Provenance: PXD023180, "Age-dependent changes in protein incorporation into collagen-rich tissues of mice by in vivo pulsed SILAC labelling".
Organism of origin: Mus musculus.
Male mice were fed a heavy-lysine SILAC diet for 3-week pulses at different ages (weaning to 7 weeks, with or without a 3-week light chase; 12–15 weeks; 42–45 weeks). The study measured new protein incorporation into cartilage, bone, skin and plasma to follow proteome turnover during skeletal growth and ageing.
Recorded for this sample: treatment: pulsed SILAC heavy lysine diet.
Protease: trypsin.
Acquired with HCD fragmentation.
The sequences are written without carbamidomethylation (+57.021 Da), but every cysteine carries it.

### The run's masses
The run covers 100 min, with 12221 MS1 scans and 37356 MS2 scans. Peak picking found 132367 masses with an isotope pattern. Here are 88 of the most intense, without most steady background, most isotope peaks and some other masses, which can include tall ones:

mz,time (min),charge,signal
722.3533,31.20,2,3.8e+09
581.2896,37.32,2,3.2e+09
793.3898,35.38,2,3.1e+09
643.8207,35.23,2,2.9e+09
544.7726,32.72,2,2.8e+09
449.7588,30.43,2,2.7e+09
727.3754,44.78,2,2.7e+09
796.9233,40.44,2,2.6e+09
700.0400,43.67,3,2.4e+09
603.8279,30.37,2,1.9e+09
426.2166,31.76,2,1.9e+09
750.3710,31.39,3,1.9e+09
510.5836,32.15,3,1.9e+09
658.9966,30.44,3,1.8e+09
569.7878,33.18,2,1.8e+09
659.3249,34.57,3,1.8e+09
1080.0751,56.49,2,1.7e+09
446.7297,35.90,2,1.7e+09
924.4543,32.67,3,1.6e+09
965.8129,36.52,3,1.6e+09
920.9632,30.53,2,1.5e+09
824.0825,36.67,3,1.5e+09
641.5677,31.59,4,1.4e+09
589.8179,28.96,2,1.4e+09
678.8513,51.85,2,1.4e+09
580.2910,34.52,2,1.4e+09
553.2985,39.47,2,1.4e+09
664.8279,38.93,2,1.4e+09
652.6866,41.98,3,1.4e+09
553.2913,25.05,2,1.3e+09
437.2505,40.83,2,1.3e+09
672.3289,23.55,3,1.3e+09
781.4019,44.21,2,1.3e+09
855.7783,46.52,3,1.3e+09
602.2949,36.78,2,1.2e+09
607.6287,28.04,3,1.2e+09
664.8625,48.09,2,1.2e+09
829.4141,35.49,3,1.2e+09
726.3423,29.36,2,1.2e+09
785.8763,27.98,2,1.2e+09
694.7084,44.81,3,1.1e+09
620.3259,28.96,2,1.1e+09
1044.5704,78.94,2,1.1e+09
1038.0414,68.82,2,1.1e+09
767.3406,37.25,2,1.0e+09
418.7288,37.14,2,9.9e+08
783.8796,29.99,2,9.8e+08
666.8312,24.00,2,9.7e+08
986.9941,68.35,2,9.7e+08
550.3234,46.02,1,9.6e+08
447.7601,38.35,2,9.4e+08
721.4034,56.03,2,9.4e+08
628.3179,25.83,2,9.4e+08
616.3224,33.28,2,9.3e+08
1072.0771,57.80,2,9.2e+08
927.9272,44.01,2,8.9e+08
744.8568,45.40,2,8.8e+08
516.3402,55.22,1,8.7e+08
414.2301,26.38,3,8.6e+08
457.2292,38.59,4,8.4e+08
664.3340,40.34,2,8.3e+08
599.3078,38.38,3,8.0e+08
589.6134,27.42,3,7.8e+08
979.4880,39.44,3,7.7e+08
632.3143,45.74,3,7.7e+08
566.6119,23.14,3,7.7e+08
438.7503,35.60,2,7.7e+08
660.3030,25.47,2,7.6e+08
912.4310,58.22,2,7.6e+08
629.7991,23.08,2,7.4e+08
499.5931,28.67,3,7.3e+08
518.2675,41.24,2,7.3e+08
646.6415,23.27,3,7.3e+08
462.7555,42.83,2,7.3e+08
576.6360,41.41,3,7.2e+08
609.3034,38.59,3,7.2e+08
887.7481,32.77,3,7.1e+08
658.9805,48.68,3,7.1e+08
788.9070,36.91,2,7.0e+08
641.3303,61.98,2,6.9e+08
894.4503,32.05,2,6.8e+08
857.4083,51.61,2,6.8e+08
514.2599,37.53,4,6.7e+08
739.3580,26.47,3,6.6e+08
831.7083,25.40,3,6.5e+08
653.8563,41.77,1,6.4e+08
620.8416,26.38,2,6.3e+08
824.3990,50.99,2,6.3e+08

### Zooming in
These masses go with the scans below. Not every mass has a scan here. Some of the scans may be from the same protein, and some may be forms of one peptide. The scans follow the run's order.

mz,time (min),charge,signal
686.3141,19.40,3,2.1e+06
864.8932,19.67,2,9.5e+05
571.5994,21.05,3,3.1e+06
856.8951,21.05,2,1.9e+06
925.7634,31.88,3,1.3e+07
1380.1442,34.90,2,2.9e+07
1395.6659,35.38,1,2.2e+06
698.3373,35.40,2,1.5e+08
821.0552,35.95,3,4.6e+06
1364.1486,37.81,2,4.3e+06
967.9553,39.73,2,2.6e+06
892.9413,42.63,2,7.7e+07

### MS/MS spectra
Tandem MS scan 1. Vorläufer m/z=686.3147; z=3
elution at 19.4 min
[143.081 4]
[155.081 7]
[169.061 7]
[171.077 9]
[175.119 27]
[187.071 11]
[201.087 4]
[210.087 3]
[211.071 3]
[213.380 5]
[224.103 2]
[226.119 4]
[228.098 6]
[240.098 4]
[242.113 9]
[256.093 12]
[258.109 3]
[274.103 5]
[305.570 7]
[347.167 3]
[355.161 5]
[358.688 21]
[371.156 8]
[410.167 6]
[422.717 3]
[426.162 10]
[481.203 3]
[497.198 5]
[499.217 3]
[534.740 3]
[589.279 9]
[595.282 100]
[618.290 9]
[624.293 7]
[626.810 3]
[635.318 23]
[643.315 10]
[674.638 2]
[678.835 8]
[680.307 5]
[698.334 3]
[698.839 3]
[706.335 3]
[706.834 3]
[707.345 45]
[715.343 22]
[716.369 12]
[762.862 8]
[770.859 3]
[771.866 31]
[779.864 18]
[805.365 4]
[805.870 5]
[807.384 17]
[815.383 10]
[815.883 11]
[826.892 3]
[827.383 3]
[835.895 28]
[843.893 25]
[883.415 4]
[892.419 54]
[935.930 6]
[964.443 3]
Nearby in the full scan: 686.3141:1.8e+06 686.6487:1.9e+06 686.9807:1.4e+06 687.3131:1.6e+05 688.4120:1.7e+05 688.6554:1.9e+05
What it could be:
1) EGSP(ox)GAEGSPGRDGAP(ox)GAKGDR [65%]
2) something else [35%]
Ion assignments:
internal P(ox)G-CO 143.081
internal PG 155.081
b2-H2O 169.061
internal P(ox)G 171.077
y1 175.119
b2 187.071
internal SP(ox) 201.087
internal GSP(ox)-H2O 240.098
internal P(ox)GA 242.113
b3-H2O 256.093
internal GSP(ox) 258.109
b3 274.103
y3 347.167
y7++ 358.688
internal P(ox)GAE 371.156
y9++ 422.717
b5-H2O 426.162
b6-H2O 497.198
y19+++ 595.282
y20+++ 624.293
y13-NH3++ 626.810
y13++ 635.318
y14++ 678.835
precursor-H2O+++ 680.307
y15-H2O++ 698.334
y15-H2O++ M+1 698.839
y15++ 707.345
y7 716.369
y16-H2O++ 762.862
y16++ 771.866
y17++ 807.384
y18-H2O++ 826.892
y18-NH3++ 827.383
y18++ 835.895
y19-H2O++ 883.415
y19++ 892.419
y20++ 935.930
y21++ 964.443

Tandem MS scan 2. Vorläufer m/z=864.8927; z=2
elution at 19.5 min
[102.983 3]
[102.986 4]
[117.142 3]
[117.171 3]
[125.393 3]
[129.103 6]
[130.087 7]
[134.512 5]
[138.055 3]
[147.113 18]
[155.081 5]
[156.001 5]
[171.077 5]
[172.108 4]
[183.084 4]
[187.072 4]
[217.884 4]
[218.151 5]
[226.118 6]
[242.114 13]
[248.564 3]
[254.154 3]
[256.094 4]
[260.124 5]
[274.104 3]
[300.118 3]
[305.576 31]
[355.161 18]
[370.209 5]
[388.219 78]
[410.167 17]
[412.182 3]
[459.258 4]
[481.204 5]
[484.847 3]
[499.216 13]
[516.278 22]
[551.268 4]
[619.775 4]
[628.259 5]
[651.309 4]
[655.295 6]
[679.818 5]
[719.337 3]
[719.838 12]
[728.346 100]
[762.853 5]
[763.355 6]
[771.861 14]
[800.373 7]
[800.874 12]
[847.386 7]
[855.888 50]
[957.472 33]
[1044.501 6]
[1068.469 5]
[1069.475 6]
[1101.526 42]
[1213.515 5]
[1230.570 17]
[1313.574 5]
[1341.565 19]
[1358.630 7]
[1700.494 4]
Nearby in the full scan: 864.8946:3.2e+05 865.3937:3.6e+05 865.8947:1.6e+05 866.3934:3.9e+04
What it could be:
1) EGSPGAEGSP(ox)GRDGAP(ox)GAK [70%]
2) something else [30%]
Ion assignments:
y1-H2O 129.103
y1-NH3 130.087
y1 147.113
internal PG 155.081
internal P(ox)G 171.077
b2 187.072
y2 218.151
internal PGA 226.118
internal GSP 242.114
b3-H2O 256.094
b3 274.104
internal PGAE 355.161
y4-H2O 370.209
y4 388.219
b5-H2O 410.167
internal PGAEG 412.182
y5 459.258
b6-H2O 481.204
b6 499.216
y6 516.278
y12++ 551.268
b7 628.259
y14++ 651.309
y15++ 679.818
y16-H2O++ 719.337
y16-NH3++ 719.838
y16++ 728.346
y17-H2O++ 762.853
y17-NH3++ 763.355
y17++ 771.861
y18++ 800.373
y18++ M+1 800.874
precursor-H2O++ 855.888
y10 957.472
y11 1044.501
y12 1101.526
b13 1213.515
y13 1230.570
a15 1313.574
b15 1341.565
y15 1358.630

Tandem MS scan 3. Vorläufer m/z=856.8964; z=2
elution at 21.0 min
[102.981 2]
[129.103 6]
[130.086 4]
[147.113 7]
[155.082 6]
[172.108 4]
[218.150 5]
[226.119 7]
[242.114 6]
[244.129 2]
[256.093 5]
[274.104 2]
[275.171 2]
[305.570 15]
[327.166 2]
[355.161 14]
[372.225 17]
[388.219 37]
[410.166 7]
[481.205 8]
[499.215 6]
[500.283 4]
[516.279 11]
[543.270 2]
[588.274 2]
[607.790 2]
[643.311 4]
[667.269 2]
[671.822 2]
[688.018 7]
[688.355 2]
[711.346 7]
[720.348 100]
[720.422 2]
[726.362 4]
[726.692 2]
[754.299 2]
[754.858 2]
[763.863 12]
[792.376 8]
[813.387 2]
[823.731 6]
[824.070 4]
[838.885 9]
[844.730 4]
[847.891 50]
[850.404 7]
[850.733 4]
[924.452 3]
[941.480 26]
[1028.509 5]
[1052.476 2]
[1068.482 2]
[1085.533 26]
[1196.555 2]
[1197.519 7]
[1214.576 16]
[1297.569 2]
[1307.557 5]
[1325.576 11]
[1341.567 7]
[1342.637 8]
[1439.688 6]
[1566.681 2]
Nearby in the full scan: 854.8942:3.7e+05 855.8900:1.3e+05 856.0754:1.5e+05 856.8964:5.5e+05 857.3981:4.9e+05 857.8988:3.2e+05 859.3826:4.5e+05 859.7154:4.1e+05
What it could be:
1) EGSPGAEGSPGRDGAP(ox)GAK [75%]
2) something else [25%]
Ion assignments:
y1-H2O 129.103
y1-NH3 130.086
y1 147.113
internal PG 155.082
y2 218.150
internal PGA 226.119
internal GSP 242.114
b3-H2O 256.093
b3 274.104
y3 275.171
internal PGAE 355.161
y4 388.219
b5-H2O 410.166
b6-H2O 481.205
b6 499.215
y6 516.279
y12++ 543.270
y13++ 607.790
y14++ 643.311
b8-H2O 667.269
y15++ 671.822
y16-H2O++ 711.346
y16++ 720.348
b9-H2O 754.299
y17-H2O++ 754.858
y17++ 763.863
y18++ 792.376
precursor-H2O++ 847.891
y10-NH3 924.452
y10 941.480
y11 1028.509
y12 1085.533
b13 1197.519
y13 1214.576
a15 1297.569
b15-H2O 1307.557
b15 1325.576
y15 1342.637
y16 1439.688
b18 1566.681

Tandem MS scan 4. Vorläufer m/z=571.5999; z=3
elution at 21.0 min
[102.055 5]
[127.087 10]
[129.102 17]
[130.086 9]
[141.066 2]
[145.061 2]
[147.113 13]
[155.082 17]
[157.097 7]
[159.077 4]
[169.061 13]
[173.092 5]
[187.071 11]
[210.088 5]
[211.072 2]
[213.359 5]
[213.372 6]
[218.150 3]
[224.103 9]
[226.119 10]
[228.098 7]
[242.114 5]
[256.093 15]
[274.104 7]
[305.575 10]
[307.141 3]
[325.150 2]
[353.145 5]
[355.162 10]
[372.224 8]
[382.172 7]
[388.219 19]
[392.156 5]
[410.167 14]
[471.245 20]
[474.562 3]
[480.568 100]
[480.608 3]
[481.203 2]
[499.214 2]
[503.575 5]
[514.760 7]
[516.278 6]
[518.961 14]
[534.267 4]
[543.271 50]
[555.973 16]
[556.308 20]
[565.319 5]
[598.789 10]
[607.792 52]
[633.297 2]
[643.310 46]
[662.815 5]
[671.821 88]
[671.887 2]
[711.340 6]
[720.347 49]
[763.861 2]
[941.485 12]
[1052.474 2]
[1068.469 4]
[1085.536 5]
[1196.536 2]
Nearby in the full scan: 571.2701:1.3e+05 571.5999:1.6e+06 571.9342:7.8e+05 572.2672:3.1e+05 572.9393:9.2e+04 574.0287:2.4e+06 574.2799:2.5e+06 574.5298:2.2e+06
What it could be:
1) EGSPGAEGSPGRDGAP(ox)GAK [70%]
2) something else [30%]
Ion assignments:
a1 102.055
internal PG-CO 127.087
y1-H2O 129.102
y1-NH3 130.086
internal GS 145.061
y1 147.113
internal PG 155.082
a2 159.077
b2-H2O 169.061
b2 187.071
y2 218.150
internal GSP-H2O 224.103
internal PGA 226.119
internal GSP 242.114
b3-H2O 256.093
b3 274.104
b4-H2O 353.145
internal PGAE 355.162
y4 388.219
b5-H2O 410.167
y10++ 471.245
y16+++ 480.568
b6-H2O 481.203
b6 499.214
y11++ 514.760
y6 516.278
y12-H2O++ 534.267
y12++ 543.271
y13-H2O++ 598.789
y13++ 607.792
y14++ 643.310
y15-H2O++ 662.815
y15++ 671.821
y16-H2O++ 711.340
y16++ 720.347
y17++ 763.861
y10 941.485
y12 1085.536

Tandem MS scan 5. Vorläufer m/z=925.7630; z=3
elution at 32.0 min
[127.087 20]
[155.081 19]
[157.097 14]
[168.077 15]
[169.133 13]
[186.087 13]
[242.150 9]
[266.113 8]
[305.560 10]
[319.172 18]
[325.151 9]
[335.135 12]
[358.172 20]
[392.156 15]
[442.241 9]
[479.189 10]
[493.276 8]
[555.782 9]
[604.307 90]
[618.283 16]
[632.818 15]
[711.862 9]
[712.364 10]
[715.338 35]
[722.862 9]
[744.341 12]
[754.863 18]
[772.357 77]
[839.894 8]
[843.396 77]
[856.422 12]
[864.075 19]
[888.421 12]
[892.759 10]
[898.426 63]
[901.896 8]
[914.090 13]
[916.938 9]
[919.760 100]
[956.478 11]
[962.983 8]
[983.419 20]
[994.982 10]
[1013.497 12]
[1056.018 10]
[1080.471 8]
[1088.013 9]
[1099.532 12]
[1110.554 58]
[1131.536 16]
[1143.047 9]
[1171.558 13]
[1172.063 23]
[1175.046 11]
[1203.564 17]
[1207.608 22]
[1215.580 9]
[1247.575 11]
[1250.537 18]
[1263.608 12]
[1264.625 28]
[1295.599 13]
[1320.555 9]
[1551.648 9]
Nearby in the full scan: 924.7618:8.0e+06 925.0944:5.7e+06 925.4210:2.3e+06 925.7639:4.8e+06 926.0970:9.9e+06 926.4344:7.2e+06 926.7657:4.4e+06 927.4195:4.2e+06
What it could be:
1) QGPSGSSGERGPP(ox)GP(ox)MGPPGLAGPP(ox)GESGR [50%]
2) QGPSGSSGERGPP(ox)GPM(ox)GPPGLAGPP(ox)GESGR [25%]
3) something else [25%]
The peaks do not settle the modification site.
Ion assignments for the leading candidate:
internal GP-CO 127.087
internal GP 155.081
b2-H2O 168.077
b2 186.087
internal GLA 242.150
b3-NH3 266.113
y3 319.172
internal GPP(ox)G 325.151
y7++ 358.172
internal PPGLAG 493.276
y12++ 555.782
y13++ 604.307
y6 618.283
y14++ 632.818
y7 715.338
y16++ 754.863
y8 772.357
y18++ 839.894
y9 843.396
y19++ 888.421
b20-NH3++ 901.896
y20++ 916.938
precursor-H2O+++ 919.760
y10 956.478
b11-NH3 983.419
y21++ 994.982
y11 1013.497
b12-NH3 1080.471
y23++ 1088.013
y12 1110.554
y24++ 1131.536
y25++ 1175.046
y26++ 1203.564
y13 1207.608
b14-NH3 1250.537
y14 1264.625
y28++ 1295.599
b17-NH3 1551.648

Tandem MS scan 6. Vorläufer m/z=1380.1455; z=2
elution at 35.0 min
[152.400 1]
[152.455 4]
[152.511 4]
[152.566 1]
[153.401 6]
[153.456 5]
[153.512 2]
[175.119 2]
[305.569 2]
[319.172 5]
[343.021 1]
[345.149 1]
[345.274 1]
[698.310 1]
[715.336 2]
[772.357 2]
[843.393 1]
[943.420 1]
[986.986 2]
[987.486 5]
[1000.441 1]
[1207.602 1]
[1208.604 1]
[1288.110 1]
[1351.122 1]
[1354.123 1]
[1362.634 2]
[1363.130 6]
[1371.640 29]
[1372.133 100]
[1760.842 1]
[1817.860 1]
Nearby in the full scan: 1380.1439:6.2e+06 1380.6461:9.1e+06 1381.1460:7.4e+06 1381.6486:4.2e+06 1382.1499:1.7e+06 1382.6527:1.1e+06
What it could be:
1) QGPSGSSGERGPP(ox)GPMGPPGLAGPP(ox)GESGR [25%]
2) something else [75%]
Ion assignments:
y1 175.119
y3 319.172
y7-NH3 698.310
y7 715.336
y8 772.357
y9 843.393
b10 943.420
y21++ 986.986
y21++ M+1 987.486
b11 1000.441
y13 1207.602
y13 M+1 1208.604
precursor-NH3++ 1371.640

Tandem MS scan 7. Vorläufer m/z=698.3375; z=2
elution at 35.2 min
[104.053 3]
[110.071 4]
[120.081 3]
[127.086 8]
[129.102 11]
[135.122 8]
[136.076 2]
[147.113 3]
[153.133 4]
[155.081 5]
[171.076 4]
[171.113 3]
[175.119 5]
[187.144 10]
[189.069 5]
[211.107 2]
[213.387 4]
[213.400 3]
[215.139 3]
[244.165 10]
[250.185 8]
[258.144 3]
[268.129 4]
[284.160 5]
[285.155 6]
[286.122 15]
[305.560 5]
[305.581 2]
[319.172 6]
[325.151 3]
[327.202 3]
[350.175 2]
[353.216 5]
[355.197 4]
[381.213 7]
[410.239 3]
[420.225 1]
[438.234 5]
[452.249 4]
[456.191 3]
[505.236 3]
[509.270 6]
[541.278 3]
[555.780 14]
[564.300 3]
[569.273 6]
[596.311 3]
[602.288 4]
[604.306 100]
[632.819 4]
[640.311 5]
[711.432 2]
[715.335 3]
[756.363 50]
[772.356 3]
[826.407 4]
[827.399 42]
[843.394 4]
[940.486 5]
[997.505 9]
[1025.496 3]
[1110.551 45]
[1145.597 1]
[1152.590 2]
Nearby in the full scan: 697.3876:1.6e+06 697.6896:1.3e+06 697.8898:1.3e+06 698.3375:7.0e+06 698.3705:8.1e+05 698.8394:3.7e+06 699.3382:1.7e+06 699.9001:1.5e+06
What it could be:
1) MGPP(ox)GLAGPPGESGR [99%]
Ion assignments:
immonium M 104.053
internal GP-CO 127.086
internal GP 155.081
internal P(ox)G 171.076
internal GL 171.113
y1 175.119
b2 189.069
internal PP(ox) 211.107
internal GPP(ox) 268.129
internal P(ox)GL 284.160
b3 286.122
y3 319.172
internal GPP(ox)G 325.151
y7++ 350.175
internal P(ox)GLA 355.197
internal PP(ox)GL 381.213
internal PP(ox)GLA 452.249
b5 456.191
y5 505.236
internal PP(ox)GLAG 509.270
a6 541.278
y12++ 555.780
b6 569.273
y6 602.288
y13++ 604.306
y14++ 632.819
b7 640.311
y8 756.363
y9 827.399
y10 940.486
y11 997.505
y12 1110.551

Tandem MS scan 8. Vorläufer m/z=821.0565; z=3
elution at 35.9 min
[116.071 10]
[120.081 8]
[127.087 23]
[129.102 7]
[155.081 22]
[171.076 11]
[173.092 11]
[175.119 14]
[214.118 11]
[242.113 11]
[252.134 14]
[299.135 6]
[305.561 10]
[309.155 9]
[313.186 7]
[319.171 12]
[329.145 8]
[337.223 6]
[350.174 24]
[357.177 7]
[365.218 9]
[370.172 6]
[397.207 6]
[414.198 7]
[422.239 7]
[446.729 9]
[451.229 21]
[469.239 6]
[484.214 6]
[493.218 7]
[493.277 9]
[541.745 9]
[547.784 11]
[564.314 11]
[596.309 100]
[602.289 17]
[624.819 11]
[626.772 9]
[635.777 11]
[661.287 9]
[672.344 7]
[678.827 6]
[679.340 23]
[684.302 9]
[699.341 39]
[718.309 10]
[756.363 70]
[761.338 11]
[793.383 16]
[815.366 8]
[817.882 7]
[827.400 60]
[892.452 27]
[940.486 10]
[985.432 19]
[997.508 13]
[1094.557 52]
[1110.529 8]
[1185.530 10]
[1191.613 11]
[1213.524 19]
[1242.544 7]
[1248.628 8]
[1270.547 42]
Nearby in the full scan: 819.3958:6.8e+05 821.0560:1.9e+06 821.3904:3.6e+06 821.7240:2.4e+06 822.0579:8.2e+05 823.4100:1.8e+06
Against scan 7, the neutral mass is about 1065.49 Da heavier. Shared peaks include scan 7's y1, y3, y6, y7++, y8, y9, y10 and y11.
What it could be:
1) SGSSGERGPP(ox)GPMGPPGLAGPPGESGR [98%]
Ion assignments:
internal GP-CO 127.087
internal GP 155.081
internal P(ox)G 171.076
y1 175.119
internal GPP 252.134
internal GPPG 309.155
y3 319.171
y7++ 350.174
internal PPGL 365.218
y8-NH3++ 370.172
b11-H2O++ 484.214
b11++ 493.218
internal PPGLAG 493.277
b12++ 541.745
y12++ 547.784
y13++ 596.309
y6 602.289
y14++ 624.819
b14-H2O++ 626.772
b14++ 635.777
b7 661.287
b15++ 684.302
y7 699.341
b8 718.309
y8 756.363
b17++ 761.338
b9 815.366
b18++ 817.882
y9 827.400
y10 940.486
b11 985.432
y11 997.508
y12 1094.557
a13 1185.530
y13 1191.613
b13 1213.524
a14 1242.544
y14 1248.628
b14 1270.547

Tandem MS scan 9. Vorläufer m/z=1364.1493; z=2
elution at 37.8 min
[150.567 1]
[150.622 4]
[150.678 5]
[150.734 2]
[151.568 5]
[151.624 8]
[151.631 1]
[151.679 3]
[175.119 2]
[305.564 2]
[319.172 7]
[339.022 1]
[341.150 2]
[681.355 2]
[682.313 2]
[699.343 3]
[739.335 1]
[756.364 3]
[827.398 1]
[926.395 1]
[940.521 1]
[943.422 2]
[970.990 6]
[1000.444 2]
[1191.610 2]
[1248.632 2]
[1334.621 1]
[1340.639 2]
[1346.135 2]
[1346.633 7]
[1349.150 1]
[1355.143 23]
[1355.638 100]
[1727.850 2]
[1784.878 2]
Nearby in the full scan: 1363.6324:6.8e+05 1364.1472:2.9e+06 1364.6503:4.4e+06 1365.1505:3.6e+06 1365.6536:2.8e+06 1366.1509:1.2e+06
Against scan 8, the neutral mass is about 266.14 Da heavier. The peaks in common include that scan's y1, y3, y7, y8, y9, y13 and y14.
What it could be:
1) QGPSGSSGERGPPGPMGPPGLAGPPGESGR [90%]
Ion assignments:
y1 175.119
y3 319.172
y7-NH3 682.313
y7 699.343
y8-NH3 739.335
y8 756.364
y9 827.398
b10-NH3 926.395
b10 943.422
y21++ 970.990
b11 1000.444
y13 1191.610
y14 1248.632
precursor-H2O++ 1355.143
precursor-NH3++ 1355.638
y19 1727.850
y20 1784.878

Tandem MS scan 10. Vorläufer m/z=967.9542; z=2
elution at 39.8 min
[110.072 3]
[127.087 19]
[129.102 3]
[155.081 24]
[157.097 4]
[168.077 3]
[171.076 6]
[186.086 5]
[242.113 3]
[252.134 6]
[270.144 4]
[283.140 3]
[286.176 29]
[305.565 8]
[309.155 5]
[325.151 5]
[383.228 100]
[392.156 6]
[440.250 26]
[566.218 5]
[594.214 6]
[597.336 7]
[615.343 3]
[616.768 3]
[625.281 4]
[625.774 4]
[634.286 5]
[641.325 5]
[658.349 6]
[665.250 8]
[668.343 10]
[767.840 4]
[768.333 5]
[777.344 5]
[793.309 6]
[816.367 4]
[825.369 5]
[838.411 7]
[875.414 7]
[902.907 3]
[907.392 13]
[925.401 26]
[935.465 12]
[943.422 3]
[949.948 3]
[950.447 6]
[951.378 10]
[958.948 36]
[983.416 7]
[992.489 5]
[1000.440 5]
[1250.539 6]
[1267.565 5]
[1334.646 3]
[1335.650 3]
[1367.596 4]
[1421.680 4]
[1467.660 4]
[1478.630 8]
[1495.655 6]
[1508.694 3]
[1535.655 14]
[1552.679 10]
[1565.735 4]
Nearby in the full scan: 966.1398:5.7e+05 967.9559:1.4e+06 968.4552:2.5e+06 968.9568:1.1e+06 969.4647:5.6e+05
Compared with scan 9, the neutral mass is about 792.39 Da lighter. The peaks in common include that scan's b10 and b11. Shifted by that mass: that scan's y19 to 935.465 (y10 here), y20 to 992.489 (y11 here).
What it could be:
1) QGPSGSSGERGPP(ox)GPMGPPGL [99%]
Ion assignments:
internal GP-CO 127.087
internal GP 155.081
b2-H2O 168.077
internal P(ox)G 171.076
b2 186.086
internal GPS 242.113
internal GPP 252.134
b3 283.140
y3 286.176
internal GPPG 309.155
internal GPP(ox)G 325.151
y4 383.228
y5 440.250
b14-H2O++ 625.281
b14-NH3++ 625.774
b14++ 634.286
y7 668.343
b17-H2O++ 767.840
b17-NH3++ 768.333
b18-H2O++ 816.367
b18++ 825.369
y9 838.411
y19++ 875.414
y10 935.465
b10 943.422
precursor-H2O++ 958.948
b11-NH3 983.416
y11 992.489
b11 1000.440
b14-NH3 1250.539
b14 1267.565
y14 1334.646
y14 M+1 1335.650
y15 1421.680
a16 1467.660
b16-NH3 1478.630
b16 1495.655
b17-NH3 1535.655
b17 1552.679
y17 1565.735

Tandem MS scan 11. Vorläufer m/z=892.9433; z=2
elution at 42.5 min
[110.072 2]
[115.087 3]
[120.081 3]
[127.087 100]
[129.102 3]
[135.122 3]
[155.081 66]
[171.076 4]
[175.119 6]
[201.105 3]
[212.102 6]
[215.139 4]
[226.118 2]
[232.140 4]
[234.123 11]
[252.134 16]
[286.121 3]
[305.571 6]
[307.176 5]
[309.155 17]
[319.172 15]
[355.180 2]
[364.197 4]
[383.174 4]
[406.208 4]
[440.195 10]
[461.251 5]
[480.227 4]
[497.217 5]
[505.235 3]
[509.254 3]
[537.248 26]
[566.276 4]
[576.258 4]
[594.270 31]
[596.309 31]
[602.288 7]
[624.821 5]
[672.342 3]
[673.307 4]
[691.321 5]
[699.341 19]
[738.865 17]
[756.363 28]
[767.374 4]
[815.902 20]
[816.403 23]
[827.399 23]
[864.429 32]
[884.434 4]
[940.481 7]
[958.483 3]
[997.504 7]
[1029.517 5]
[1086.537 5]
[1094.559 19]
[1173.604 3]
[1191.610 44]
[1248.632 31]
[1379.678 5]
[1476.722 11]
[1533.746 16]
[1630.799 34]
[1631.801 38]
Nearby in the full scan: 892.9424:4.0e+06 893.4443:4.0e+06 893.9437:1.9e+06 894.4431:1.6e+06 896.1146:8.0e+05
Compared with scan 9, the neutral mass is about 942.41 Da lighter. Recurring here: scan 9's y1, y3, y7, y8, y9, y13 and y14.
What it could be:
1) GPPGPMGPPGLAGPPGESGR [99%]
Ion assignments:
a2 127.087
b2 155.081
y1 175.119
internal AGP 226.118
y2 232.140
b3-H2O 234.123
b3 252.134
internal GPM 286.121
b4 309.155
y3 319.172
internal PGPM 383.174
b5 406.208
internal PGPMG 440.195
internal PPGPM 480.227
y5 505.235
a6 509.254
b6 537.248
a7 566.276
b7-H2O 576.258
b7 594.270
y13++ 596.309
y6 602.288
y14++ 624.821
b8-H2O 673.307
b8 691.321
y7 699.341
y16++ 738.865
y8 756.363
y17++ 767.374
y18++ 815.902
y18++ M+1 816.403
y9 827.399
y19++ 864.429
precursor-NH3++ 884.434
y10 940.481
b11 958.483
y11 997.504
b12 1029.517
b13 1086.537
y12 1094.559
y13-H2O 1173.604
y13 1191.610
y14 1248.632
y15 1379.678
y16 1476.722
y17 1533.746
y18 1630.799
y18 M+1 1631.801

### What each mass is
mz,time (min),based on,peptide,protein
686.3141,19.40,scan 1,EGSP(ox)GAEGSPGRDGAP(ox)GAKGDR (uncertain),"Col1a1, if the peptide is right"
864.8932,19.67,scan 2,EGSPGAEGSP(ox)GRDGAP(ox)GAK (uncertain),"Col1a1, if the peptide is right"
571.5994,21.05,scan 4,EGSPGAEGSPGRDGAP(ox)GAK (uncertain),"Col1a1, if the peptide is right"
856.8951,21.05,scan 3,EGSPGAEGSPGRDGAP(ox)GAK (uncertain),"Col1a1, if the peptide is right"
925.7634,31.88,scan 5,QGPSGSSGERGPP(ox)GP(ox)MGPPGLAGPP(ox)GESGR (only a guess),"Col1a1, if the peptide is right"
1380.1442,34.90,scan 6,QGPSGSSGERGPP(ox)GPMGPPGLAGPP(ox)GESGR (only a guess),"Col1a1, if the peptide is right"
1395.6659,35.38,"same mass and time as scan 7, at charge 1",MGPP(ox)GLAGPPGESGR,Col1a1
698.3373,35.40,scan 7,MGPP(ox)GLAGPPGESGR,Col1a1
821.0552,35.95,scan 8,SGSSGERGPP(ox)GPMGPPGLAGPPGESGR,Col1a1
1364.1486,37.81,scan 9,QGPSGSSGERGPPGPMGPPGLAGPPGESGR,Col1a1
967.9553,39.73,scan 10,QGPSGSSGERGPP(ox)GPMGPPGL,Col1a1
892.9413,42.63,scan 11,GPPGPMGPPGLAGPPGESGR,Col1a1

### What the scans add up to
- Scans 7, 8, 9, 10 and 11: 5 peptides of Collagen alpha-1(I) chain (Col1a1, P11087). These scans cover residues 974-1003 of its 1453 residues. Scans 1, 2, 3, 4, 5 and 6 may belong here too.